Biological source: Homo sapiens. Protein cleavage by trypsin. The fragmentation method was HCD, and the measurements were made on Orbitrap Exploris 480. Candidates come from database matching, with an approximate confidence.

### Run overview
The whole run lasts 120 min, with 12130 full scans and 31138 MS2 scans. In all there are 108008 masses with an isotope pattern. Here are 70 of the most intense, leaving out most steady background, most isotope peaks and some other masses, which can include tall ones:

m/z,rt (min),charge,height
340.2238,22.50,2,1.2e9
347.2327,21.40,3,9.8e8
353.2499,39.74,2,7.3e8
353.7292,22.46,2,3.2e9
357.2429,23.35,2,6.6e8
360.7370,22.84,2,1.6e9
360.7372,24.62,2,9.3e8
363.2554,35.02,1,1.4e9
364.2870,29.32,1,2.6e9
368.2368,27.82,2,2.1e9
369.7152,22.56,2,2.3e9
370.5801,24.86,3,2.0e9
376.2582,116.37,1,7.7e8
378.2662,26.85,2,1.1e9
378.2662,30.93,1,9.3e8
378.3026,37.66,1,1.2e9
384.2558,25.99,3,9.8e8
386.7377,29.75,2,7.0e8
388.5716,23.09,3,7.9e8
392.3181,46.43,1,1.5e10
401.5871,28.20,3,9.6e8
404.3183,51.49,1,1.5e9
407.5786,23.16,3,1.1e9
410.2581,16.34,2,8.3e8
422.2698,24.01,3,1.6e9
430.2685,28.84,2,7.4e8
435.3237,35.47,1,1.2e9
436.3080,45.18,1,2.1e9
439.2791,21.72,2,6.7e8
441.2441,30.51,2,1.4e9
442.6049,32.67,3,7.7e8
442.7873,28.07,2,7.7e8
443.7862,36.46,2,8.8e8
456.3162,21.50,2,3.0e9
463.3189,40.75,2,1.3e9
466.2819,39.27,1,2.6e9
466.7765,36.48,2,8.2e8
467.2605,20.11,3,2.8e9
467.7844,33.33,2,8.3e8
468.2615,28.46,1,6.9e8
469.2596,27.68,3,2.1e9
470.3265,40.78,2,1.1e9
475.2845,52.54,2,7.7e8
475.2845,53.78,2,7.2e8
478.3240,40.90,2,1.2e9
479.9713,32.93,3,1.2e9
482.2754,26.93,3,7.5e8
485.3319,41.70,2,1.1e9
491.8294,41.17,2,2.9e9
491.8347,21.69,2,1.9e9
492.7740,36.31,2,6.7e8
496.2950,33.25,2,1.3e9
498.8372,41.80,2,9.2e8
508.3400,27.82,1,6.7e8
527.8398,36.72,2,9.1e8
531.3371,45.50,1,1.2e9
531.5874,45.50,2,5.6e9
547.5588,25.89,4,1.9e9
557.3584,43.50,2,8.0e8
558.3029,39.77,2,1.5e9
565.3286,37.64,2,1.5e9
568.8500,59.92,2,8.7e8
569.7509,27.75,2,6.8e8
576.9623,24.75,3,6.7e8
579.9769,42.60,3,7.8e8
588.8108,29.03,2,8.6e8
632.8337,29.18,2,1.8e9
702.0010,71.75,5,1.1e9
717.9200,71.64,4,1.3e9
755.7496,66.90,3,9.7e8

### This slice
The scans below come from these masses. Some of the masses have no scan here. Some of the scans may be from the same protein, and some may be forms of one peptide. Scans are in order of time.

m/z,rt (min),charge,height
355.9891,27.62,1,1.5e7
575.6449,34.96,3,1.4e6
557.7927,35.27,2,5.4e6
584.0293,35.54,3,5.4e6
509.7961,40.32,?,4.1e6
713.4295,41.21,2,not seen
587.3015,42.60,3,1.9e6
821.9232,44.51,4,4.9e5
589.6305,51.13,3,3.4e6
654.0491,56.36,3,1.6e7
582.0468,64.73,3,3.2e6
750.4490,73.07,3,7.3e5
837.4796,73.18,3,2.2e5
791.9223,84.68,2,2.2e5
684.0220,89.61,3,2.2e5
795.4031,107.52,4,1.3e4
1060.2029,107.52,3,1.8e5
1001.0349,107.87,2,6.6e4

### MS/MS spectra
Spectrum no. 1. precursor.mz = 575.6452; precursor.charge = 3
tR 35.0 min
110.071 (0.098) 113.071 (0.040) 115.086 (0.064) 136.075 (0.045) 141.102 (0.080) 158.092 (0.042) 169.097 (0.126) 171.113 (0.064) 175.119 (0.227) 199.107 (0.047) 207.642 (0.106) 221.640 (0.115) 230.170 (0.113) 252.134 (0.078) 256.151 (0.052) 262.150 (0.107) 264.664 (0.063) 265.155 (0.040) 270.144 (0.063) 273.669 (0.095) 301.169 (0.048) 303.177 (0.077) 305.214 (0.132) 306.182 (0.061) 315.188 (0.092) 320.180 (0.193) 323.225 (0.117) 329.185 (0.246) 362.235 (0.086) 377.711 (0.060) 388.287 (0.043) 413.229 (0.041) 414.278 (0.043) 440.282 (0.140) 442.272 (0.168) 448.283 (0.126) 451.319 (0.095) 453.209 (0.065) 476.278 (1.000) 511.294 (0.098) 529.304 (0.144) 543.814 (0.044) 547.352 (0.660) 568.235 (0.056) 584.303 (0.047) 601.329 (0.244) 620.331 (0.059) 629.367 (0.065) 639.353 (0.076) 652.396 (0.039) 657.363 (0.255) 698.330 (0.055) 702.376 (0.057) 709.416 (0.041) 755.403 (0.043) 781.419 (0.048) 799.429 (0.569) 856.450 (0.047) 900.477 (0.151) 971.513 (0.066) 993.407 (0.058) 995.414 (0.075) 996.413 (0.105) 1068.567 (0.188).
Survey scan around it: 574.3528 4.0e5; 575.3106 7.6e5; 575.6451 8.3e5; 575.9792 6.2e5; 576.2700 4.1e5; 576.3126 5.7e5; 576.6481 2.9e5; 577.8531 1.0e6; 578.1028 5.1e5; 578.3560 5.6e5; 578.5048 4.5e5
ID: [TMTpro]-HSQPATPTPLQ[Deamidated]SR, 0.95
Source protein: PDZ and LIM domain protein 7 (PDLIM7, Q9NR12)
Ions assigned:
110.071 (0.098)(imm H) 113.071 (0.040)(?) 115.086 (0.064)(?) 136.075 (0.045)(?) 141.102 (0.080)(PA-CO internal) 158.092 (0.042)(y(1)-NH3) 169.097 (0.126)(PA internal) 171.113 (0.064)(TP-CO internal) 175.119 (0.227)(y(1)) 199.107 (0.047)(TP internal) 207.642 (0.106)(?) 221.640 (0.115)(b(1)++) 230.170 (0.113)(?) 252.134 (0.078)(PAT-H2O internal) 256.151 (0.052)(b(2)-H2O++) 262.150 (0.107)(y(2)) 264.664 (0.063)(?) 265.155 (0.040)(b(2)++) 270.144 (0.063)(PAT internal) 273.669 (0.095)(?) 301.169 (0.048)(y(5)++) 303.177 (0.077)(?) 305.214 (0.132)(tag ion) 306.182 (0.061)(?) 315.188 (0.092)(?) 320.180 (0.193)(b(3)-H2O++) 323.225 (0.117)(?) 329.185 (0.246)(b(3)++) 362.235 (0.086)(?) 377.711 (0.060)(b(4)++) 388.287 (0.043)(?) 413.229 (0.041)(b(5)++) 414.278 (0.043)(a(1)) 440.282 (0.140)(?) 442.272 (0.168)(b(1)) 448.283 (0.126)(?) 451.319 (0.095)(?) 453.209 (0.065)(?) 476.278 (1.000)(?) 511.294 (0.098)(b(2)-H2O) 529.304 (0.144)(b(2)) 543.814 (0.044)(?) 547.352 (0.660)(?) 568.235 (0.056)(?) 584.303 (0.047)(y(5)-NH3) 601.329 (0.244)(y(5)) 620.331 (0.059)(?) 629.367 (0.065)(a(3)) 639.353 (0.076)(b(3)-H2O) 652.396 (0.039)(?) 657.363 (0.255)(b(3)) 698.330 (0.055)(?) 702.376 (0.057)(y(6)) 709.416 (0.041)(?) 755.403 (0.043)(?) 781.419 (0.048)(y(7)-H2O) 799.429 (0.569)(y(7)) 856.450 (0.047)(?) 900.477 (0.151)(y(8)) 971.513 (0.066)(y(9)) 993.407 (0.058)(?) 995.414 (0.075)(?) 996.413 (0.105)(?) 1068.567 (0.188)(y(10)).

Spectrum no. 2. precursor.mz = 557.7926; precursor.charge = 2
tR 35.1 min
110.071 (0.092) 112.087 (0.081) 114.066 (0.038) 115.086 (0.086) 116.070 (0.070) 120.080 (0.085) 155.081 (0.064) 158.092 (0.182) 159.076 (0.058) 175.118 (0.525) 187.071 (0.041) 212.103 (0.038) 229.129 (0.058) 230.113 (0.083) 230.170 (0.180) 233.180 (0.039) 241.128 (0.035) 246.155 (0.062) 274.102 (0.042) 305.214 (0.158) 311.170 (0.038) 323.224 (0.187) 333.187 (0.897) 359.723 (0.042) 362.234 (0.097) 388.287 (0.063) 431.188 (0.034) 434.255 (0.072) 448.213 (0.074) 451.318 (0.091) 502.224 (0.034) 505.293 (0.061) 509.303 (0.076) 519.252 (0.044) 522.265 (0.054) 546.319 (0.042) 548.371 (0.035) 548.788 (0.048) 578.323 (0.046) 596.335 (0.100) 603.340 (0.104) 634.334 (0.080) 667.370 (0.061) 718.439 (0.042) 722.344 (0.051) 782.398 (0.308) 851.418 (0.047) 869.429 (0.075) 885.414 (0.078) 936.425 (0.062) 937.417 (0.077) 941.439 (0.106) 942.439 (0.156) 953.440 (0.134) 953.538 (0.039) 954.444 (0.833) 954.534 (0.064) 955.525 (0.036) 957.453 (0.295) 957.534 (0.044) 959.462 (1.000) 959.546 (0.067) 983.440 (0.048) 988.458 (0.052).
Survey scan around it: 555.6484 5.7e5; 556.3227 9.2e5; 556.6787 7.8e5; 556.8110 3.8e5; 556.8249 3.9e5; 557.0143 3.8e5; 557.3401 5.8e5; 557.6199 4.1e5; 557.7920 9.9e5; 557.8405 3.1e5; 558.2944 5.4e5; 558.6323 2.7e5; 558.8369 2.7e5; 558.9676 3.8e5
ID: [TMTpro]-GFSAN[Deamidated]SAR, 0.99
Source protein: Keratin, type II cytoskeletal 6B (KRT6B, P04259) (or a close relative), a common contaminant
Ions assigned:
110.071 (0.092)(?) 112.087 (0.081)(imm R-NH3) 114.066 (0.038)(?) 115.086 (0.086)(?) 116.070 (0.070)(?) 120.080 (0.085)(imm F) 155.081 (0.064)(?) 158.092 (0.182)(y(1)-NH3) 159.076 (0.058)(?) 175.118 (0.525)(y(1)) 187.071 (0.041)(?) 212.103 (0.038)(?) 229.129 (0.058)(y(2)-NH3) 230.113 (0.083)(?) 230.170 (0.180)(?) 233.180 (0.039)(?) 241.128 (0.035)(?) 246.155 (0.062)(y(2)) 274.102 (0.042)(SAN[Deamidated] internal) 305.214 (0.158)(tag ion) 311.170 (0.038)(?) 323.224 (0.187)(?) 333.187 (0.897)(y(3)) 359.723 (0.042)(?) 362.234 (0.097)(b(1)) 388.287 (0.063)(?) 431.188 (0.034)(y(4)-NH3) 434.255 (0.072)(?) 448.213 (0.074)(y(4)) 451.318 (0.091)(?) 502.224 (0.034)(y(5)-NH3) 505.293 (0.061)(?) 509.303 (0.076)(b(2)) 519.252 (0.044)(y(5)) 522.265 (0.054)(?) 546.319 (0.042)(?) 548.371 (0.035)(?) 548.788 (0.048)(prec-H2O++) 578.323 (0.046)(b(3)-H2O) 596.335 (0.100)(b(3)) 603.340 (0.104)(?) 634.334 (0.080)(?) 667.370 (0.061)(b(4)) 718.439 (0.042)(?) 722.344 (0.051)(?) 782.398 (0.308)(b(5)) 851.418 (0.047)(b(6)-H2O) 869.429 (0.075)(b(6)) 885.414 (0.078)(?) 936.425 (0.062)(?) 937.417 (0.077)(?) 941.439 (0.106)(?) 942.439 (0.156)(?) 953.440 (0.134)(?) 953.538 (0.039)(?) 954.444 (0.833)(?) 954.534 (0.064)(?) 955.525 (0.036)(?) 957.453 (0.295)(?) 957.534 (0.044)(?) 959.462 (1.000)(?) 959.546 (0.067)(?) 983.440 (0.048)(?) 988.458 (0.052)(?).

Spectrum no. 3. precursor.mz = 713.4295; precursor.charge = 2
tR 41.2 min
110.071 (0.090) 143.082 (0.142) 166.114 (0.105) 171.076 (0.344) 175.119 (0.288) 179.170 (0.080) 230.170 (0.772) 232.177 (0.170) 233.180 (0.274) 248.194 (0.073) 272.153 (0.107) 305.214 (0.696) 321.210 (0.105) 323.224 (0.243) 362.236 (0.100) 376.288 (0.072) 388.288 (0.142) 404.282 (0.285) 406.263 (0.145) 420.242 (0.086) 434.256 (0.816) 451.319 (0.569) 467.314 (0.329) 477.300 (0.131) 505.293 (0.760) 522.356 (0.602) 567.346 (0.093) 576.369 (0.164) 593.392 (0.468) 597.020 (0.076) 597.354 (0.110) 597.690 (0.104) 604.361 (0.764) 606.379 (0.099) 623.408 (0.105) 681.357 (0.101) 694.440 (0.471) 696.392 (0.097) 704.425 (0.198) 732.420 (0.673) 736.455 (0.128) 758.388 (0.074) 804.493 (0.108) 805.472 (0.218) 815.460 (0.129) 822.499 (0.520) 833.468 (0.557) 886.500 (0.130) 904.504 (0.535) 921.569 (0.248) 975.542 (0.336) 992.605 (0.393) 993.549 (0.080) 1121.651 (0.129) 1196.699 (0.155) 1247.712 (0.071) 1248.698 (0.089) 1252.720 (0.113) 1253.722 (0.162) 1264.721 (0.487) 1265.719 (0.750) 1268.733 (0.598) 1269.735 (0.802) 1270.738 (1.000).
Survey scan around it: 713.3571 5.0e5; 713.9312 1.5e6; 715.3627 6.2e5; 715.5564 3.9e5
ID: [TMTpro]-EAVQTAAK[TMTpro], 0.99
Source protein: Aspartyl aminopeptidase (DNPEP, Q9ULA0)
Ions assigned:
110.071 (0.090)(?) 143.082 (0.142)(AA internal) 166.114 (0.105)(?) 171.076 (0.344)(?) 175.119 (0.288)(?) 179.170 (0.080)(?) 230.170 (0.772)(?) 232.177 (0.170)(?) 233.180 (0.274)(?) 248.194 (0.073)(?) 272.153 (0.107)(?) 305.214 (0.696)(tag ion) 321.210 (0.105)(?) 323.224 (0.243)(?) 362.236 (0.100)(?) 376.288 (0.072)(?) 388.288 (0.142)(?) 404.282 (0.285)(?) 406.263 (0.145)(a(1)) 420.242 (0.086)(?) 434.256 (0.816)(b(1)) 451.319 (0.569)(y(1)) 467.314 (0.329)(?) 477.300 (0.131)(a(2)) 505.293 (0.760)(b(2)) 522.356 (0.602)(y(2)) 567.346 (0.093)(?) 576.369 (0.164)(a(3)) 593.392 (0.468)(y(3)) 597.020 (0.076)(?) 597.354 (0.110)(?) 597.690 (0.104)(?) 604.361 (0.764)(b(3)) 606.379 (0.099)(?) 623.408 (0.105)(?) 681.357 (0.101)(?) 694.440 (0.471)(y(4)) 696.392 (0.097)(?) 704.425 (0.198)(prec-H2O++) 732.420 (0.673)(b(4)) 736.455 (0.128)(?) 758.388 (0.074)(?) 804.493 (0.108)(y(5)-H2O) 805.472 (0.218)(y(5)-NH3) 815.460 (0.129)(b(5)-H2O) 822.499 (0.520)(y(5)) 833.468 (0.557)(b(5)) 886.500 (0.130)(b(6)-H2O) 904.504 (0.535)(b(6)) 921.569 (0.248)(y(6)) 975.542 (0.336)(b(7)) 992.605 (0.393)(y(7)) 993.549 (0.080)(?) 1121.651 (0.129)(?) 1196.699 (0.155)(?) 1247.712 (0.071)(?) 1248.698 (0.089)(?) 1252.720 (0.113)(?) 1253.722 (0.162)(?) 1264.721 (0.487)(?) 1265.719 (0.750)(?) 1268.733 (0.598)(?) 1269.735 (0.802)(?) 1270.738 (1.000)(?).

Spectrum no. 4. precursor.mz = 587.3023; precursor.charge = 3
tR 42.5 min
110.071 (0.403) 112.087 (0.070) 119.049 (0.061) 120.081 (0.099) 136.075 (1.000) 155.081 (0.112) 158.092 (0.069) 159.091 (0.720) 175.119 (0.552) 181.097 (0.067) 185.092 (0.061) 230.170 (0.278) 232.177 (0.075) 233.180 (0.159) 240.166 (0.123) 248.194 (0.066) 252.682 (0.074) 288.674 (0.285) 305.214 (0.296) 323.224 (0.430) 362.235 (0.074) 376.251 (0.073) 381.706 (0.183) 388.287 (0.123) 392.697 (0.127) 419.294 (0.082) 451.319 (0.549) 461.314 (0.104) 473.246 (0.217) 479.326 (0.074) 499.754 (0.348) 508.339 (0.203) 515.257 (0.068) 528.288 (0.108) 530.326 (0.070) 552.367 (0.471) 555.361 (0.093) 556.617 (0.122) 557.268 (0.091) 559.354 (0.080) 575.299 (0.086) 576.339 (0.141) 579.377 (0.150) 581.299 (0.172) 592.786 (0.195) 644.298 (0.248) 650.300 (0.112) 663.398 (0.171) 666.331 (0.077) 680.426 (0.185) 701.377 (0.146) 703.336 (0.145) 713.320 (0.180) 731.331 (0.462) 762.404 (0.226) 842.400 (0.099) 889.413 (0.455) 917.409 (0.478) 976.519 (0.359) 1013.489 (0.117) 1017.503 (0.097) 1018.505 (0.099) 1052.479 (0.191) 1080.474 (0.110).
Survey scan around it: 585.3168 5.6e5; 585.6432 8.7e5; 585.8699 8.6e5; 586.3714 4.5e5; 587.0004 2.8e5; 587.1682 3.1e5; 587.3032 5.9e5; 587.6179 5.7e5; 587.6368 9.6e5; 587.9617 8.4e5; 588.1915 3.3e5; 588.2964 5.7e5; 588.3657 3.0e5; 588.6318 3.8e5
ID: SRAEAESWYQTK[TMTpro], 0.99
Source protein: Keratin, type II cytoskeletal 6B (KRT6B, P04259) (or a close relative), a common contaminant
Ions assigned:
110.071 (0.403)(?) 112.087 (0.070)(imm R-NH3) 119.049 (0.061)(?) 120.081 (0.099)(?) 136.075 (1.000)(imm Y) 155.081 (0.112)(?) 158.092 (0.069)(b(3)++) 159.091 (0.720)(imm W) 175.119 (0.552)(?) 181.097 (0.067)(?) 185.092 (0.061)(?) 230.170 (0.278)(?) 232.177 (0.075)(?) 233.180 (0.159)(?) 240.166 (0.123)(?) 248.194 (0.066)(?) 252.682 (0.074)(?) 288.674 (0.285)(?) 305.214 (0.296)(tag ion) 323.224 (0.430)(?) 362.235 (0.074)(?) 376.251 (0.073)(?) 381.706 (0.183)(?) 388.287 (0.123)(?) 392.697 (0.127)(?) 419.294 (0.082)(?) 451.319 (0.549)(y(1)) 461.314 (0.104)(?) 473.246 (0.217)(?) 479.326 (0.074)(?) 499.754 (0.348)(?) 508.339 (0.203)(?) 515.257 (0.068)(b(5)) 528.288 (0.108)(?) 530.326 (0.070)(?) 552.367 (0.471)(y(2)) 555.361 (0.093)(?) 556.617 (0.122)(?) 557.268 (0.091)(?) 559.354 (0.080)(?) 575.299 (0.086)(?) 576.339 (0.141)(?) 579.377 (0.150)(?) 581.299 (0.172)(prec-H2O+++) 592.786 (0.195)(?) 644.298 (0.248)(b(6)) 650.300 (0.112)(?) 663.398 (0.171)(y(3)-NH3) 666.331 (0.077)(?) 680.426 (0.185)(y(3)) 701.377 (0.146)(?) 703.336 (0.145)(a(7)) 713.320 (0.180)(b(7)-H2O) 731.331 (0.462)(b(7)) 762.404 (0.226)(?) 842.400 (0.099)(?) 889.413 (0.455)(a(8)) 917.409 (0.478)(b(8)) 976.519 (0.359)(?) 1013.489 (0.117)(?) 1017.503 (0.097)(?) 1018.505 (0.099)(?) 1052.479 (0.191)(a(9)) 1080.474 (0.110)(b(9)).

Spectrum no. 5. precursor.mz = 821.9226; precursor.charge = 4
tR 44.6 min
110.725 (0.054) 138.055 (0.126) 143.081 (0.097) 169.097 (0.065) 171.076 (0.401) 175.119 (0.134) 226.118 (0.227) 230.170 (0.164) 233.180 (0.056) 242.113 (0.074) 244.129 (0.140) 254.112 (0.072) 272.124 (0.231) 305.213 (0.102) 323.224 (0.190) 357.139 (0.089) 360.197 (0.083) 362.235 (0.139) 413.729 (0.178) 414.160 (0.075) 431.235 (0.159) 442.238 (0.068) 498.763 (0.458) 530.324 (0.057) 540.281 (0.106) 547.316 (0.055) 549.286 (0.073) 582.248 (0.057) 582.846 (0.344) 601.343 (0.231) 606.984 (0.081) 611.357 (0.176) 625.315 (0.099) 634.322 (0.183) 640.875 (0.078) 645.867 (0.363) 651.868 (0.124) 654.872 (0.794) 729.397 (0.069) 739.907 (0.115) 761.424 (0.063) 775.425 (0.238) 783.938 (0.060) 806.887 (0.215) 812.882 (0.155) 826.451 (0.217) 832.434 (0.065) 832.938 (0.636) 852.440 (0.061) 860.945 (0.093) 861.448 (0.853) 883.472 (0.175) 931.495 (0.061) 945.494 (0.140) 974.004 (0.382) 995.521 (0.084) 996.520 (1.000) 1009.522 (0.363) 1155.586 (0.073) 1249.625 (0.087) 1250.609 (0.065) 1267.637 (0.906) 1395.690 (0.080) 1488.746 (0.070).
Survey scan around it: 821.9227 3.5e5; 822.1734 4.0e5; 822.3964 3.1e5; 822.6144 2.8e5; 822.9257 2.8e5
ID: [TMTpro]-FNNWGGSLSLGHPFGATGC[Carbamidomethyl]RLVM[Oxidation]AAANR isolated at M+3, 0.40
Source protein: Trifunctional enzyme subunit beta, mitochondrial (HADHB, P55084), if the peptide is right
Ions assigned:
110.725 (0.054)(?) 138.055 (0.126)(?) 143.081 (0.097)(?) 169.097 (0.065)(?) 171.076 (0.401)(?) 175.119 (0.134)(y(1)) 226.118 (0.227)(?) 230.170 (0.164)(?) 233.180 (0.056)(?) 242.113 (0.074)(?) 244.129 (0.140)(?) 254.112 (0.072)(?) 272.124 (0.231)(?) 305.213 (0.102)(tag ion) 323.224 (0.190)(?) 357.139 (0.089)(?) 360.197 (0.083)(y(3)) 362.235 (0.139)(?) 413.729 (0.178)(?) 414.160 (0.075)(?) 431.235 (0.159)(y(4)) 442.238 (0.068)(?) 498.763 (0.458)(?) 530.324 (0.057)(?) 540.281 (0.106)(?) 547.316 (0.055)(?) 549.286 (0.073)(?) 582.248 (0.057)(?) 582.846 (0.344)(?) 601.343 (0.231)(?) 606.984 (0.081)(?) 611.357 (0.176)(?) 625.315 (0.099)(?) 634.322 (0.183)(?) 640.875 (0.078)(?) 645.867 (0.363)(?) 651.868 (0.124)(?) 654.872 (0.794)(?) 729.397 (0.069)(?) 739.907 (0.115)(?) 761.424 (0.063)(?) 775.425 (0.238)(?) 783.938 (0.060)(?) 806.887 (0.215)(?) 812.882 (0.155)(?) 826.451 (0.217)(?) 832.434 (0.065)(?) 832.938 (0.636)(?) 852.440 (0.061)(?) 860.945 (0.093)(?) 861.448 (0.853)(y(8)) 883.472 (0.175)(?) 931.495 (0.061)(?) 945.494 (0.140)(?) 974.004 (0.382)(b(16)++) 995.521 (0.084)(?) 996.520 (1.000)(?) 1009.522 (0.363)(?) 1155.586 (0.073)(?) 1249.625 (0.087)(b(9)-H2O) 1250.609 (0.065)(b(9)-NH3) 1267.637 (0.906)(b(9)) 1395.690 (0.080)(?) 1488.746 (0.070)(?).

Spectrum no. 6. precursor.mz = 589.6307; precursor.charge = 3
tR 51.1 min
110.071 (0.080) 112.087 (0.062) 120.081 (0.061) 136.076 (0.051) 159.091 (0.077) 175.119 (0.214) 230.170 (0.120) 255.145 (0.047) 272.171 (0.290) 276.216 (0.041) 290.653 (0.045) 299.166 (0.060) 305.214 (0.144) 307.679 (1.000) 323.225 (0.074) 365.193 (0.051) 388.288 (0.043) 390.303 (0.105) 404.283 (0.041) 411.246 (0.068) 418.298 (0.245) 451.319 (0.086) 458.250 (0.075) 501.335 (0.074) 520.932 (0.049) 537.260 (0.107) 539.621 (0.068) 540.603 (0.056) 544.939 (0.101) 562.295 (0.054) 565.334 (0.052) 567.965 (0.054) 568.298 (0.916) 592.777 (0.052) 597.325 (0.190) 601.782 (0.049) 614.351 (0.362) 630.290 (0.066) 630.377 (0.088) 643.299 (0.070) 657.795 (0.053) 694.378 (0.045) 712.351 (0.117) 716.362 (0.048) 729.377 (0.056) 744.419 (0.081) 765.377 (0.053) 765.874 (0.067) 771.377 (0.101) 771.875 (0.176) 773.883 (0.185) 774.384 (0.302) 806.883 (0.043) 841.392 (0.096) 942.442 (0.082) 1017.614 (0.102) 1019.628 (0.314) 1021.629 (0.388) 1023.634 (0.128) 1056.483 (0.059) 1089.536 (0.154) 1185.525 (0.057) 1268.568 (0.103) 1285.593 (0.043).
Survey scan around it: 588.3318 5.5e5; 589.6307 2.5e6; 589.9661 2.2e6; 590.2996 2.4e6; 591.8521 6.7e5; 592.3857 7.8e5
ID: [TMTpro]-LM[Oxidation]ENTEDWRPR, 0.99
Source protein: PDZ and LIM domain protein 7 (PDLIM7, Q9NR12)
Ions assigned:
110.071 (0.080)(?) 112.087 (0.062)(imm R-NH3) 120.081 (0.061)(?) 136.076 (0.051)(?) 159.091 (0.077)(imm W) 175.119 (0.214)(y(1)) 230.170 (0.120)(?) 255.145 (0.047)(y(2)-NH3) 272.171 (0.290)(y(2)) 276.216 (0.041)(?) 290.653 (0.045)(?) 299.166 (0.060)(y(4)-NH3++) 305.214 (0.144)(tag ion) 307.679 (1.000)(y(4)++) 323.225 (0.074)(?) 365.193 (0.051)(y(5)++) 388.288 (0.043)(?) 390.303 (0.105)(a(1)) 404.283 (0.041)(?) 411.246 (0.068)(y(3)-NH3) 418.298 (0.245)(b(1)) 451.319 (0.086)(?) 458.250 (0.075)(?) 501.335 (0.074)(b(2)-CH4SO) 520.932 (0.049)(?) 537.260 (0.107)(y(8)++) 539.621 (0.068)(?) 540.603 (0.056)(?) 544.939 (0.101)(?) 562.295 (0.054)(?) 565.334 (0.052)(b(2)) 567.965 (0.054)(?) 568.298 (0.916)(prec-CH4SO+++) 592.777 (0.052)(y(9)-H2O++) 597.325 (0.190)(y(4)-NH3) 601.782 (0.049)(y(9)++) 614.351 (0.362)(y(4)) 630.290 (0.066)(?) 630.377 (0.088)(b(3)-CH4SO) 643.299 (0.070)(?) 657.795 (0.053)(?) 694.378 (0.045)(b(3)) 712.351 (0.117)(y(5)-NH3) 716.362 (0.048)(?) 729.377 (0.056)(y(5)) 744.419 (0.081)(b(4)-CH4SO) 765.377 (0.053)(?) 765.874 (0.067)(?) 771.377 (0.101)(?) 771.875 (0.176)(?) 773.883 (0.185)(?) 774.384 (0.302)(?) 806.883 (0.043)(?) 841.392 (0.096)(y(6)-NH3) 942.442 (0.082)(y(7)-NH3) 1017.614 (0.102)(?) 1019.628 (0.314)(?) 1021.629 (0.388)(?) 1023.634 (0.128)(?) 1056.483 (0.059)(y(8)-NH3) 1089.536 (0.154)(b(7)-CH4SO) 1185.525 (0.057)(y(9)-NH3) 1268.568 (0.103)(?) 1285.593 (0.043)(y(10)-CH4SO).

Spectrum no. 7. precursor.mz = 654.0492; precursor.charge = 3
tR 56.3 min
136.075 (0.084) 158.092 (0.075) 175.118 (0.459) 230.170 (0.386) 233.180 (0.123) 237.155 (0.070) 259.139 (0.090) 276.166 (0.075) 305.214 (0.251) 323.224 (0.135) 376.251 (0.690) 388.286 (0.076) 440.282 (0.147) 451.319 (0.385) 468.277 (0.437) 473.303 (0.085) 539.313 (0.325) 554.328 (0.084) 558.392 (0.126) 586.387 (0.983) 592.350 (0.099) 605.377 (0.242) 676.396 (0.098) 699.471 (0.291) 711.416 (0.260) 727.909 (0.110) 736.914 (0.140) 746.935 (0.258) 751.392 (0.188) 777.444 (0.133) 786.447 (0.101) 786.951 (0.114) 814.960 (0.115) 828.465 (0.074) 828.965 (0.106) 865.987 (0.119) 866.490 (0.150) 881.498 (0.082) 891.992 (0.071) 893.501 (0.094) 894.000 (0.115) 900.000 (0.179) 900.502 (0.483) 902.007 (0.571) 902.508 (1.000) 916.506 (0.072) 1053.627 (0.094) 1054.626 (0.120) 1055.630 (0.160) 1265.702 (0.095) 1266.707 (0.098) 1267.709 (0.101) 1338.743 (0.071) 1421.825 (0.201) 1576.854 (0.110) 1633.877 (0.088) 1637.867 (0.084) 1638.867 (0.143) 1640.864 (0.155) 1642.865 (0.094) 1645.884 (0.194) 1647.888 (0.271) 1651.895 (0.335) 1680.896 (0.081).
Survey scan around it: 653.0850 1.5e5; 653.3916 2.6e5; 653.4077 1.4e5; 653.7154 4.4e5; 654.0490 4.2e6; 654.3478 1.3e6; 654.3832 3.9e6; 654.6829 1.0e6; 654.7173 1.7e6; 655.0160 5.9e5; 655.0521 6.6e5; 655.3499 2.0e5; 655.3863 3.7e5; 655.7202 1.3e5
ID: [TMTpro]-YAPDK[TMTpro]TSTVLTR, 0.99
Source protein: PDZ and LIM domain protein 7 (PDLIM7, Q9NR12)
Ions assigned:
136.075 (0.084)(imm Y) 158.092 (0.075)(y(1)-NH3) 175.118 (0.459)(y(1)) 230.170 (0.386)(?) 233.180 (0.123)(?) 237.155 (0.070)(?) 259.139 (0.090)(y(2)-NH3) 276.166 (0.075)(y(2)) 305.214 (0.251)(tag ion) 323.224 (0.135)(?) 376.251 (0.690)(?) 388.286 (0.076)(?) 440.282 (0.147)(a(1)) 451.319 (0.385)(?) 468.277 (0.437)(b(1)) 473.303 (0.085)(?) 539.313 (0.325)(b(2)) 554.328 (0.084)(?) 558.392 (0.126)(?) 586.387 (0.983)(?) 592.350 (0.099)(b(5)++) 605.377 (0.242)(y(8)++) 676.396 (0.098)(y(6)) 699.471 (0.291)(?) 711.416 (0.260)(y(10)++) 727.909 (0.110)(b(8)-H2O++) 736.914 (0.140)(b(8)++) 746.935 (0.258)(y(11)++) 751.392 (0.188)(b(4)) 777.444 (0.133)(y(7)) 786.447 (0.101)(b(9)++) 786.951 (0.114)(b(9)++ isotope) 814.960 (0.115)(?) 828.465 (0.074)(?) 828.965 (0.106)(?) 865.987 (0.119)(?) 866.490 (0.150)(?) 881.498 (0.082)(?) 891.992 (0.071)(?) 893.501 (0.094)(?) 894.000 (0.115)(?) 900.000 (0.179)(?) 900.502 (0.483)(?) 902.007 (0.571)(?) 902.508 (1.000)(?) 916.506 (0.072)(?) 1053.627 (0.094)(?) 1054.626 (0.120)(?) 1055.630 (0.160)(?) 1265.702 (0.095)(?) 1266.707 (0.098)(?) 1267.709 (0.101)(b(6)-NH3) 1338.743 (0.071)(?) 1421.825 (0.201)(y(10)) 1576.854 (0.110)(?) 1633.877 (0.088)(?) 1637.867 (0.084)(?) 1638.867 (0.143)(?) 1640.864 (0.155)(?) 1642.865 (0.094)(?) 1645.884 (0.194)(?) 1647.888 (0.271)(?) 1651.895 (0.335)(?) 1680.896 (0.081)(?).

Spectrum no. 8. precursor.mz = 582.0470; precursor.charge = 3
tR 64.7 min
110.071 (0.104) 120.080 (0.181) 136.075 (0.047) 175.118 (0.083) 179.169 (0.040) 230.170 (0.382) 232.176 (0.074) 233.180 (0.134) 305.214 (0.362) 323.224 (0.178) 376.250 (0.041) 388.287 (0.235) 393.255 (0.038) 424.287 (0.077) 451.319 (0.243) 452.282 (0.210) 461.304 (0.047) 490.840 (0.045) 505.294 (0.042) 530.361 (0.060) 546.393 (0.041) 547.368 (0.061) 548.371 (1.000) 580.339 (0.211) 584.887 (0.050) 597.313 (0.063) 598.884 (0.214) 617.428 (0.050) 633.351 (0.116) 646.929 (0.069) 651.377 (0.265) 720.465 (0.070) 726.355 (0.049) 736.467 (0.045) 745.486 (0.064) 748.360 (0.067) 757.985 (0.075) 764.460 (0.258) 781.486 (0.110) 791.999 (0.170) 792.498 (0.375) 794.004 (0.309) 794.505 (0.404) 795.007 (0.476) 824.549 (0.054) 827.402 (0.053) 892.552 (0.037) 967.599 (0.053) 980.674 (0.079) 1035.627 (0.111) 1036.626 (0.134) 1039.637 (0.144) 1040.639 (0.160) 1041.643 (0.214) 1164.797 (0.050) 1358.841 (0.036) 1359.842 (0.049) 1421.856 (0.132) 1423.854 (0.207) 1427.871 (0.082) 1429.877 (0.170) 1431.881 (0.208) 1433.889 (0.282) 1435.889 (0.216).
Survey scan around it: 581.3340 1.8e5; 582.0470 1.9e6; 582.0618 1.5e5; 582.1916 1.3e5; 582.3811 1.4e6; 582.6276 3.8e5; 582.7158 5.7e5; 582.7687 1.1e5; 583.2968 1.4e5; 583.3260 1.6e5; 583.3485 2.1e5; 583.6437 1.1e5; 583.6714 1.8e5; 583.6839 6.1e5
ID: [TMTpro]-FQALK[TMTpro]PK[TMTpro], 0.99
Source protein: EH domain-containing protein 1 (EHD1, Q9H4M9)
Ions assigned:
110.071 (0.104)(?) 120.080 (0.181)(imm F) 136.075 (0.047)(?) 175.118 (0.083)(?) 179.169 (0.040)(?) 230.170 (0.382)(?) 232.176 (0.074)(?) 233.180 (0.134)(?) 305.214 (0.362)(tag ion) 323.224 (0.178)(?) 376.250 (0.041)(?) 388.287 (0.235)(?) 393.255 (0.038)(?) 424.287 (0.077)(a(1)) 451.319 (0.243)(y(1)) 452.282 (0.210)(b(1)) 461.304 (0.047)(?) 490.840 (0.045)(y(3)++) 505.294 (0.042)(?) 530.361 (0.060)(y(2)-H2O) 546.393 (0.041)(?) 547.368 (0.061)(?) 548.371 (1.000)(y(2)) 580.339 (0.211)(b(2)) 584.887 (0.050)(?) 597.313 (0.063)(?) 598.884 (0.214)(b(5)++) 617.428 (0.050)(ALK[TMTpro] internal) 633.351 (0.116)(?) 646.929 (0.069)(y(6)++) 651.377 (0.265)(b(3)) 720.465 (0.070)(?) 726.355 (0.049)(?) 736.467 (0.045)(a(4)) 745.486 (0.064)(QALK[TMTpro] internal) 748.360 (0.067)(?) 757.985 (0.075)(?) 764.460 (0.258)(b(4)) 781.486 (0.110)(?) 791.999 (0.170)(?) 792.498 (0.375)(?) 794.004 (0.309)(?) 794.505 (0.404)(?) 795.007 (0.476)(?) 824.549 (0.054)(?) 827.402 (0.053)(?) 892.552 (0.037)(?) 967.599 (0.053)(?) 980.674 (0.079)(y(3)) 1035.627 (0.111)(?) 1036.626 (0.134)(?) 1039.637 (0.144)(?) 1040.639 (0.160)(?) 1041.643 (0.214)(?) 1164.797 (0.050)(y(5)) 1358.841 (0.036)(?) 1359.842 (0.049)(?) 1421.856 (0.132)(?) 1423.854 (0.207)(?) 1427.871 (0.082)(?) 1429.877 (0.170)(?) 1431.881 (0.208)(?) 1433.889 (0.282)(?) 1435.889 (0.216)(?).

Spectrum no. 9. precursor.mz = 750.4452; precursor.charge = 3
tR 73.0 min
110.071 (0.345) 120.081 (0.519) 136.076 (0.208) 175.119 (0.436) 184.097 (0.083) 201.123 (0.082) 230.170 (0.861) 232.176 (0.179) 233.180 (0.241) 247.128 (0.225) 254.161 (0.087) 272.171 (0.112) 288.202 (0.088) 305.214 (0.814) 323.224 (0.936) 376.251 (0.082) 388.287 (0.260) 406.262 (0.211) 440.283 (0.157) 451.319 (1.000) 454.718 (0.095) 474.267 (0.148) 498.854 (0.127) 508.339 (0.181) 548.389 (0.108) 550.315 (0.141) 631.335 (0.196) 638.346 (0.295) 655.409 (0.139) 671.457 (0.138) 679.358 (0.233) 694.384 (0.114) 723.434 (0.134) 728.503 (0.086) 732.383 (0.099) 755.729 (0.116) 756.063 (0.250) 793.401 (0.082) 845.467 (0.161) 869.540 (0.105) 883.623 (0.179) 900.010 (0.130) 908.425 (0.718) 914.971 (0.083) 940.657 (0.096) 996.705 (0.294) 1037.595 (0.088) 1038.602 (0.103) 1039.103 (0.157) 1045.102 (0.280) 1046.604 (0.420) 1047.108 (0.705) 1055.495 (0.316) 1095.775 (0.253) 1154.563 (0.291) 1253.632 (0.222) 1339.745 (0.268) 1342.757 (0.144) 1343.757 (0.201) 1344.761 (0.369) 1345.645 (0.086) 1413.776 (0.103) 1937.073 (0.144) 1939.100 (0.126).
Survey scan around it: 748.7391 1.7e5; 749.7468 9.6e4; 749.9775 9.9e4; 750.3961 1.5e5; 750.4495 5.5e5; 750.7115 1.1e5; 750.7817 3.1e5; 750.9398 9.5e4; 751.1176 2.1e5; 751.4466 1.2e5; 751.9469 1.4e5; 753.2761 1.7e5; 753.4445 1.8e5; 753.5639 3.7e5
ID: [TMTpro]-TGSENDFVVLK[TMTpro]K[TMTpro], 0.99
Source protein: Keratin, type II cytoskeletal 1b (KRT77, Q7Z794) (or a close relative), a common contaminant
Ions assigned:
110.071 (0.345)(?) 120.081 (0.519)(imm F) 136.076 (0.208)(?) 175.119 (0.436)(?) 184.097 (0.083)(?) 201.123 (0.082)(?) 230.170 (0.861)(?) 232.176 (0.179)(?) 233.180 (0.241)(?) 247.128 (0.225)(?) 254.161 (0.087)(?) 272.171 (0.112)(?) 288.202 (0.088)(?) 305.214 (0.814)(tag ion) 323.224 (0.936)(?) 376.251 (0.082)(?) 388.287 (0.260)(?) 406.262 (0.211)(b(1)) 440.283 (0.157)(?) 451.319 (1.000)(y(1)) 454.718 (0.095)(?) 474.267 (0.148)(?) 498.854 (0.127)(y(3)++) 508.339 (0.181)(?) 548.389 (0.108)(y(4)++) 550.315 (0.141)(b(3)) 631.335 (0.196)(?) 638.346 (0.295)(?) 655.409 (0.139)(?) 671.457 (0.138)(y(6)++) 679.358 (0.233)(b(4)) 694.384 (0.114)(?) 723.434 (0.134)(?) 728.503 (0.086)(?) 732.383 (0.099)(?) 755.729 (0.116)(?) 756.063 (0.250)(?) 793.401 (0.082)(b(5)) 845.467 (0.161)(?) 869.540 (0.105)(?) 883.623 (0.179)(y(2)) 900.010 (0.130)(b(11)++) 908.425 (0.718)(b(6)) 914.971 (0.083)(?) 940.657 (0.096)(?) 996.705 (0.294)(y(3)) 1037.595 (0.088)(?) 1038.602 (0.103)(?) 1039.103 (0.157)(?) 1045.102 (0.280)(?) 1046.604 (0.420)(?) 1047.108 (0.705)(?) 1055.495 (0.316)(b(7)) 1095.775 (0.253)(y(4)) 1154.563 (0.291)(b(8)) 1253.632 (0.222)(b(9)) 1339.745 (0.268)(?) 1342.757 (0.144)(?) 1343.757 (0.201)(?) 1344.761 (0.369)(?) 1345.645 (0.086)(?) 1413.776 (0.103)(?) 1937.073 (0.144)(?) 1939.100 (0.126)(?).

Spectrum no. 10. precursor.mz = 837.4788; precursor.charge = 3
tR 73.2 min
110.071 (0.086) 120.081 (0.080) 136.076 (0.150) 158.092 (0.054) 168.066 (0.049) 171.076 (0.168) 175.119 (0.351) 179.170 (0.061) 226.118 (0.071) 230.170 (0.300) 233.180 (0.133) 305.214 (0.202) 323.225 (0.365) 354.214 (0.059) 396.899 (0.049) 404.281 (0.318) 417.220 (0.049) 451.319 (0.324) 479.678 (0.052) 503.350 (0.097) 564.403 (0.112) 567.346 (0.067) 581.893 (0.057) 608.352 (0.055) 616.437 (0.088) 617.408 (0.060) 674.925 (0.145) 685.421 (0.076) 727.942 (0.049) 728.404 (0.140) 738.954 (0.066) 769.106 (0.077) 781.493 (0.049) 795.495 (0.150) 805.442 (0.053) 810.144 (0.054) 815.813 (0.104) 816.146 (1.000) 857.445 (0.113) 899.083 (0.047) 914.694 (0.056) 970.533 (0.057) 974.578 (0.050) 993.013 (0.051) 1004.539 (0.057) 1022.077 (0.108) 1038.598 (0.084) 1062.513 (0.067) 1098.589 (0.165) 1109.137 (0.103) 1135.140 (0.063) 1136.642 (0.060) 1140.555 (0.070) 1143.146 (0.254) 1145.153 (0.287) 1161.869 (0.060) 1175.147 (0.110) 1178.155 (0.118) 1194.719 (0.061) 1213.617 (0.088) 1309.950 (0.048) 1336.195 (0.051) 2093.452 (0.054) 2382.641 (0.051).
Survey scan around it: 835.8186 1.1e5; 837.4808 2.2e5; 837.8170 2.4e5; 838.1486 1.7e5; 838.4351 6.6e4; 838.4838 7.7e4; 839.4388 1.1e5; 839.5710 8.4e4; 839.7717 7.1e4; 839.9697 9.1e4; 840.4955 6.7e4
ID: [TMTpro]-VVLNK[TMTpro]ADQIETQQLM[Oxidation]R, 0.99
Source protein: EH domain-containing protein 1 (EHD1, Q9H4M9) (or a close relative)
Ions assigned:
110.071 (0.086)(?) 120.081 (0.080)(?) 136.076 (0.150)(?) 158.092 (0.054)(y(1)-NH3) 168.066 (0.049)(?) 171.076 (0.168)(?) 175.119 (0.351)(y(1)) 179.170 (0.061)(?) 226.118 (0.071)(?) 230.170 (0.300)(?) 233.180 (0.133)(?) 305.214 (0.202)(tag ion) 323.225 (0.365)(?) 354.214 (0.059)(?) 396.899 (0.049)(?) 404.281 (0.318)(b(1)) 417.220 (0.049)(?) 451.319 (0.324)(?) 479.678 (0.052)(?) 503.350 (0.097)(b(2)) 564.403 (0.112)(?) 567.346 (0.067)(?) 581.893 (0.057)(b(5)++) 608.352 (0.055)(?) 616.437 (0.088)(b(3)) 617.408 (0.060)(b(6)++) 674.925 (0.145)(b(7)++) 685.421 (0.076)(?) 727.942 (0.049)(?) 728.404 (0.140)(y(6)-CH4SO) 738.954 (0.066)(b(8)++) 769.106 (0.077)(?) 781.493 (0.049)(?) 795.495 (0.150)(b(9)++) 805.442 (0.053)(?) 810.144 (0.054)(?) 815.813 (0.104)(?) 816.146 (1.000)(prec-CH4SO+++) 857.445 (0.113)(y(7)-CH4SO) 899.083 (0.047)(?) 914.694 (0.056)(?) 970.533 (0.057)(y(8)-CH4SO) 974.578 (0.050)(b(12)++) 993.013 (0.051)(?) 1004.539 (0.057)(y(14)++) 1022.077 (0.108)(?) 1038.598 (0.084)(b(13)++) 1062.513 (0.067)(?) 1098.589 (0.165)(y(9)-CH4SO) 1109.137 (0.103)(?) 1135.140 (0.063)(?) 1136.642 (0.060)(?) 1140.555 (0.070)(?) 1143.146 (0.254)(?) 1145.153 (0.287)(?) 1161.869 (0.060)(?) 1175.147 (0.110)(?) 1178.155 (0.118)(?) 1194.719 (0.061)(?) 1213.617 (0.088)(y(10)-CH4SO) 1309.950 (0.048)(?) 1336.195 (0.051)(?) 2093.452 (0.054)(?) 2382.641 (0.051)(?).

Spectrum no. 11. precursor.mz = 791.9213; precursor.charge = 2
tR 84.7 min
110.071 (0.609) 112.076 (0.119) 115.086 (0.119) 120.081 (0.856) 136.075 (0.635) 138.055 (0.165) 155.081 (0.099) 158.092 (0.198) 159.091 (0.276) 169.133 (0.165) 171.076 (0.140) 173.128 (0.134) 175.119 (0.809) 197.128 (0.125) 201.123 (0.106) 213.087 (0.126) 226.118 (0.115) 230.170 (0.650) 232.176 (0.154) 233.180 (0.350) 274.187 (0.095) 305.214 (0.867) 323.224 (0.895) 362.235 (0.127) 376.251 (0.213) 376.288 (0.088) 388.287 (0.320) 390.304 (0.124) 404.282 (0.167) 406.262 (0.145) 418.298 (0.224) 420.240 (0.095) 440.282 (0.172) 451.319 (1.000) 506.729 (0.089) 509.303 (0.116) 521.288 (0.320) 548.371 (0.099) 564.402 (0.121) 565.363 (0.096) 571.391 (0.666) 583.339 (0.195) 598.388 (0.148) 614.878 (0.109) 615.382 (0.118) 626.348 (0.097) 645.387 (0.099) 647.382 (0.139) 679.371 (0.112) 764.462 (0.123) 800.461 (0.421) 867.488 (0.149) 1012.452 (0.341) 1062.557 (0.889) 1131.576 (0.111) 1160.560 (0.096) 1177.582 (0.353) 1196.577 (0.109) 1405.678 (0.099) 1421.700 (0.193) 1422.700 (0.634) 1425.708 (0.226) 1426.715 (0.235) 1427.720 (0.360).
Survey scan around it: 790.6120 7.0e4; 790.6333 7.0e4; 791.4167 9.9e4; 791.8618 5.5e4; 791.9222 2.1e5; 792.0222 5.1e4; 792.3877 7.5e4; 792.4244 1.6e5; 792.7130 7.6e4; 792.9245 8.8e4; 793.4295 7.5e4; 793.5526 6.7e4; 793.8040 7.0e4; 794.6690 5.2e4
ID: [TMTpro]-TN[Deamidated]FDNDIALVR, 0.99
Source protein: Complement C1s subcomponent (C1S, P09871)
Ions assigned:
110.071 (0.609)(?) 112.076 (0.119)(?) 115.086 (0.119)(?) 120.081 (0.856)(imm F) 136.075 (0.635)(?) 138.055 (0.165)(?) 155.081 (0.099)(?) 158.092 (0.198)(y(1)-NH3) 159.091 (0.276)(?) 169.133 (0.165)(?) 171.076 (0.140)(?) 173.128 (0.134)(?) 175.119 (0.809)(y(1)) 197.128 (0.125)(?) 201.123 (0.106)(?) 213.087 (0.126)(?) 226.118 (0.115)(?) 230.170 (0.650)(?) 232.176 (0.154)(?) 233.180 (0.350)(?) 274.187 (0.095)(y(2)) 305.214 (0.867)(tag ion) 323.224 (0.895)(?) 362.235 (0.127)(?) 376.251 (0.213)(?) 376.288 (0.088)(?) 388.287 (0.320)(?) 390.304 (0.124)(?) 404.282 (0.167)(?) 406.262 (0.145)(b(1)) 418.298 (0.224)(?) 420.240 (0.095)(?) 440.282 (0.172)(?) 451.319 (1.000)(?) 506.729 (0.089)(?) 509.303 (0.116)(?) 521.288 (0.320)(b(2)) 548.371 (0.099)(?) 564.402 (0.121)(?) 565.363 (0.096)(?) 571.391 (0.666)(y(5)) 583.339 (0.195)(?) 598.388 (0.148)(?) 614.878 (0.109)(?) 615.382 (0.118)(?) 626.348 (0.097)(?) 645.387 (0.099)(?) 647.382 (0.139)(?) 679.371 (0.112)(?) 764.462 (0.123)(?) 800.461 (0.421)(y(7)) 867.488 (0.149)(?) 1012.452 (0.341)(b(6)) 1062.557 (0.889)(y(9)) 1131.576 (0.111)(?) 1160.560 (0.096)(y(10)-NH3) 1177.582 (0.353)(y(10)) 1196.577 (0.109)(b(8)) 1405.678 (0.099)(?) 1421.700 (0.193)(?) 1422.700 (0.634)(?) 1425.708 (0.226)(?) 1426.715 (0.235)(?) 1427.720 (0.360)(?).

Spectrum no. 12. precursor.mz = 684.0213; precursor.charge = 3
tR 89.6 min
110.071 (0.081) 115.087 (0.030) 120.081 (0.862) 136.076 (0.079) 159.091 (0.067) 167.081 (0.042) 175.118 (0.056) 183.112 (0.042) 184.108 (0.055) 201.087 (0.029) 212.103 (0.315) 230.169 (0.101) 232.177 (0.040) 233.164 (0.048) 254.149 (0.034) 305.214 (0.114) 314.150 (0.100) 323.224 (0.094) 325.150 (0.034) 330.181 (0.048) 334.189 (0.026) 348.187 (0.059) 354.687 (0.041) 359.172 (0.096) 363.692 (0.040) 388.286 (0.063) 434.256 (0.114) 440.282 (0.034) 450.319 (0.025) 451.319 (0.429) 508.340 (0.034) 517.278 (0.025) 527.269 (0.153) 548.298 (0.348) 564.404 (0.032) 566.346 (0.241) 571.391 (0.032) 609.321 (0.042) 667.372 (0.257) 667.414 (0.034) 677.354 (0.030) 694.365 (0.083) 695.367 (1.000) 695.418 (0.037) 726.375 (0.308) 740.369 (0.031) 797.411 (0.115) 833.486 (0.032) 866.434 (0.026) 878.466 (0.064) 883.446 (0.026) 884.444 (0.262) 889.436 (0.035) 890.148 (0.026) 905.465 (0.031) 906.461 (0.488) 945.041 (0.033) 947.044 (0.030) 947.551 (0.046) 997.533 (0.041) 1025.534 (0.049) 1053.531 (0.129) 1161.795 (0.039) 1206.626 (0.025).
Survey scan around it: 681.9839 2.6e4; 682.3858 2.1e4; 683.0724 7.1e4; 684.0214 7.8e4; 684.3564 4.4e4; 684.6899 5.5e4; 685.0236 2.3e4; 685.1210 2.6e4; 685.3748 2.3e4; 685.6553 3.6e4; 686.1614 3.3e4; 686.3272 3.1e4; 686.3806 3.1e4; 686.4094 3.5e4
ID: [TMTpro]-ENFPNFLSAC[Carbamidomethyl]DK[TMTpro], 0.99
Source protein: Protein S100-A7A (S100A7A, Q86SG5) (or a close relative)
Ions assigned:
110.071 (0.081)(?) 115.087 (0.030)(?) 120.081 (0.862)(imm F) 136.076 (0.079)(?) 159.091 (0.067)(?) 167.081 (0.042)(?) 175.118 (0.056)(?) 183.112 (0.042)(?) 184.108 (0.055)(PN-CO internal) 201.087 (0.029)(?) 212.103 (0.315)(PN internal) 230.169 (0.101)(?) 232.177 (0.040)(?) 233.164 (0.048)(?) 254.149 (0.034)(?) 305.214 (0.114)(tag ion) 314.150 (0.100)(?) 323.224 (0.094)(?) 325.150 (0.034)(?) 330.181 (0.048)(?) 334.189 (0.026)(?) 348.187 (0.059)(?) 354.687 (0.041)(y(3)-H2O++) 359.172 (0.096)(NFP internal) 363.692 (0.040)(y(3)++) 388.286 (0.063)(?) 434.256 (0.114)(b(1)) 440.282 (0.034)(?) 450.319 (0.025)(?) 451.319 (0.429)(y(1)) 508.340 (0.034)(?) 517.278 (0.025)(?) 527.269 (0.153)(?) 548.298 (0.348)(b(2)) 564.404 (0.032)(?) 566.346 (0.241)(y(2)) 571.391 (0.032)(?) 609.321 (0.042)(?) 667.372 (0.257)(a(3)) 667.414 (0.034)(?) 677.354 (0.030)(b(3)-H2O) 694.365 (0.083)(?) 695.367 (1.000)(b(3)) 695.418 (0.037)(?) 726.375 (0.308)(y(3)) 740.369 (0.031)(?) 797.411 (0.115)(y(4)) 833.486 (0.032)(?) 866.434 (0.026)(y(5)-H2O) 878.466 (0.064)(a(5)) 883.446 (0.026)(?) 884.444 (0.262)(y(5)) 889.436 (0.035)(b(5)-NH3) 890.148 (0.026)(?) 905.465 (0.031)(?) 906.461 (0.488)(b(5)) 945.041 (0.033)(?) 947.044 (0.030)(?) 947.551 (0.046)(?) 997.533 (0.041)(y(6)) 1025.534 (0.049)(prec++) 1053.531 (0.129)(b(6)) 1161.795 (0.039)(?) 1206.626 (0.025)(?).

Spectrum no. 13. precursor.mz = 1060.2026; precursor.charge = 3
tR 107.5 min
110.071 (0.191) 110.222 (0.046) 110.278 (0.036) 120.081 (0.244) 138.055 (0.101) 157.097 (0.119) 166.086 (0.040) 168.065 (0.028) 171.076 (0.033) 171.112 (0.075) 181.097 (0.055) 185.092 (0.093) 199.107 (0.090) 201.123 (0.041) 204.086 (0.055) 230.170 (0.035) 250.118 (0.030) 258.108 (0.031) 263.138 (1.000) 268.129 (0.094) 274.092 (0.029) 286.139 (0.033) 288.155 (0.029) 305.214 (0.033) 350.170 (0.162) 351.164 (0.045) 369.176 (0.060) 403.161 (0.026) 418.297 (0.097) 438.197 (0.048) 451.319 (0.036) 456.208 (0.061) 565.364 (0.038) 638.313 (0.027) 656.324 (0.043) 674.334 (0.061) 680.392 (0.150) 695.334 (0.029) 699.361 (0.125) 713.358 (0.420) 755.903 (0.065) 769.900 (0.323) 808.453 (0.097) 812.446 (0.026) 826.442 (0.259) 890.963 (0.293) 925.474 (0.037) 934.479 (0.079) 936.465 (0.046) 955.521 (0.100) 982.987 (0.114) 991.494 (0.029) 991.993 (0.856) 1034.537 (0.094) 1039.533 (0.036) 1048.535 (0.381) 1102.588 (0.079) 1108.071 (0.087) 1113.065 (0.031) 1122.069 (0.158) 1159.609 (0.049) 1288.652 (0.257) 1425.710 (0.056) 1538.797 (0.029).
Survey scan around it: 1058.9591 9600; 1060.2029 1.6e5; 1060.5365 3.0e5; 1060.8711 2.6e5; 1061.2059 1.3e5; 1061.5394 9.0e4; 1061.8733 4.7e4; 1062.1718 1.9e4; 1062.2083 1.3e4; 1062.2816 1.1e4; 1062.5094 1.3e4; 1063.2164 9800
ID: [TMTpro]-LFDQFFGEHLLESDLFPTSTSLSPF, 0.99
Source protein: Alpha-crystallin B chain (CRYAB, P02511)
Ions assigned:
110.071 (0.191)(imm H) 110.222 (0.046)(?) 110.278 (0.036)(?) 120.081 (0.244)(imm F) 138.055 (0.101)(?) 157.097 (0.119)(SP-CO internal) 166.086 (0.040)(y(1)) 168.065 (0.028)(?) 171.076 (0.033)(?) 171.112 (0.075)(PT-CO internal) 181.097 (0.055)(PT-H2O internal) 185.092 (0.093)(SP internal) 199.107 (0.090)(PT internal) 201.123 (0.041)(SL internal) 204.086 (0.055)(?) 230.170 (0.035)(?) 250.118 (0.030)(?) 258.108 (0.031)(?) 263.138 (1.000)(y(2)) 268.129 (0.094)(PTS-H2O internal) 274.092 (0.029)(?) 286.139 (0.033)(PTS internal) 288.155 (0.029)(SLS internal) 305.214 (0.033)(tag ion) 350.170 (0.162)(y(3)) 351.164 (0.045)(?) 369.176 (0.060)(?) 403.161 (0.026)(?) 418.297 (0.097)(b(1)) 438.197 (0.048)(?) 451.319 (0.036)(?) 456.208 (0.061)(?) 565.364 (0.038)(b(2)) 638.313 (0.027)(?) 656.324 (0.043)(?) 674.334 (0.061)(?) 680.392 (0.150)(b(3)) 695.334 (0.029)(?) 699.361 (0.125)(?) 713.358 (0.420)(b(9)++) 755.903 (0.065)(?) 769.900 (0.323)(b(10)++) 808.453 (0.097)(b(4)) 812.446 (0.026)(?) 826.442 (0.259)(b(11)++) 890.963 (0.293)(b(12)++) 925.474 (0.037)(b(13)-H2O++) 934.479 (0.079)(b(13)++) 936.465 (0.046)(y(9)) 955.521 (0.100)(b(5)) 982.987 (0.114)(b(14)-H2O++) 991.494 (0.029)(?) 991.993 (0.856)(b(14)++) 1034.537 (0.094)(?) 1039.533 (0.036)(b(15)-H2O++) 1048.535 (0.381)(b(15)++) 1102.588 (0.079)(b(6)) 1108.071 (0.087)(?) 1113.065 (0.031)(b(16)-H2O++) 1122.069 (0.158)(b(16)++) 1159.609 (0.049)(b(7)) 1288.652 (0.257)(b(8)) 1425.710 (0.056)(b(9)) 1538.797 (0.029)(b(10)).

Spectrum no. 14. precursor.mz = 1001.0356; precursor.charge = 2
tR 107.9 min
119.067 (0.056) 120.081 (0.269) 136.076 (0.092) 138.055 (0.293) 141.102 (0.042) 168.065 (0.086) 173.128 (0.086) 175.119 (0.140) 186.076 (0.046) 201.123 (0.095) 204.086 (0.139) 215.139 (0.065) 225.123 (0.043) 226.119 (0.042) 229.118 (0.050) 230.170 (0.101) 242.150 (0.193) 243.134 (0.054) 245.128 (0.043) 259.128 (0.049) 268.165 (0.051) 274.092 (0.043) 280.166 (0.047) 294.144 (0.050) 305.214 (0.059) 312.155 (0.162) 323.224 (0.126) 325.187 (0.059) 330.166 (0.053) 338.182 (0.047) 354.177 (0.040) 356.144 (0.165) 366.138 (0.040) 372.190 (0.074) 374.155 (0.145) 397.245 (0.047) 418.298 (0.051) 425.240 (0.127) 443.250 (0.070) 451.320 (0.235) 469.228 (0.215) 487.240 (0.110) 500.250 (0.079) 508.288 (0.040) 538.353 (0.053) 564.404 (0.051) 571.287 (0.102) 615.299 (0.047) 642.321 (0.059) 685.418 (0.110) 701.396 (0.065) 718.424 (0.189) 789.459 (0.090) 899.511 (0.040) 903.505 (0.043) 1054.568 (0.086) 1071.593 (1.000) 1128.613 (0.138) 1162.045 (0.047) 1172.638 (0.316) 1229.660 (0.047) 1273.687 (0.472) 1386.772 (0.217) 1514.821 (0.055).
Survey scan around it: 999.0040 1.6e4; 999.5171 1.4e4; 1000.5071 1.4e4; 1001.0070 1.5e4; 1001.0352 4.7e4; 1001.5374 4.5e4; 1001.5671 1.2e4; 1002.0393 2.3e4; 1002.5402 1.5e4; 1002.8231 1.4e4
ID: no reliable match

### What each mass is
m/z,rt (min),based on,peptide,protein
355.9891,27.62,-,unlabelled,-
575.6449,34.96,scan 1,[TMTpro]-HSQPATPTPLQ[Deamidated]SR,PDLIM7
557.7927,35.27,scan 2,[TMTpro]-GFSAN[Deamidated]SAR,"KRT6B (or a close relative), a contaminant"
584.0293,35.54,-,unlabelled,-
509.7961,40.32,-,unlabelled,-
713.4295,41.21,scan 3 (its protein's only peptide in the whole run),[TMTpro]-EAVQTAAK[TMTpro],DNPEP (rests on one peptide)
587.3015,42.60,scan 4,SRAEAESWYQTK[TMTpro],"KRT6B (or a close relative), a contaminant"
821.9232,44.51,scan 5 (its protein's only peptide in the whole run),[TMTpro]-FNNWGGSLSLGHPFGATGC[Carbamidomethyl]RLVM[Oxidation]AAANR isolated at M+3 (only a guess),"HADHB, if the peptide is right (rests on one peptide)"
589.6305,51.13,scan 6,[TMTpro]-LM[Oxidation]ENTEDWRPR,PDLIM7
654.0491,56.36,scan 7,[TMTpro]-YAPDK[TMTpro]TSTVLTR,PDLIM7
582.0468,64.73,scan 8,[TMTpro]-FQALK[TMTpro]PK[TMTpro],EHD1
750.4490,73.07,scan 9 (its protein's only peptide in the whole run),[TMTpro]-TGSENDFVVLK[TMTpro]K[TMTpro],"KRT77 (or a close relative), a contaminant (rests on one peptide)"
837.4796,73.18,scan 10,[TMTpro]-VVLNK[TMTpro]ADQIETQQLM[Oxidation]R,EHD1 (or a close relative)
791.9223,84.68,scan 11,[TMTpro]-TN[Deamidated]FDNDIALVR,C1S
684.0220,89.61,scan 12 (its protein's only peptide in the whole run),[TMTpro]-ENFPNFLSAC[Carbamidomethyl]DK[TMTpro],S100A7A (or a close relative) (rests on one peptide)
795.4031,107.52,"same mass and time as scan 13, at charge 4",[TMTpro]-LFDQFFGEHLLESDLFPTSTSLSPF,CRYAB
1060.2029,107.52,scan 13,[TMTpro]-LFDQFFGEHLLESDLFPTSTSLSPF,CRYAB
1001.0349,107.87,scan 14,unlabelled,-

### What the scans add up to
- Scans 1, 6 and 7: 3 peptides of PDZ and LIM domain protein 7 (PDLIM7, Q9NR12). These scans cover residues 148-158 and 234-258 of its 457 residues.
- Scans 2 and 4: 2 peptides of Keratin, type II cytoskeletal 6B (KRT6B, P04259), a common contaminant. These scans cover residues 17-24 and 348-359 of its 564 residues. Each could also come from a close relative.
- Scans 8 and 10: 2 peptides of EH domain-containing protein 1 (EHD1, Q9H4M9). These scans cover residues 216-231 and 371-377 of its 534 residues. 1 of the peptides could also come from a close relative.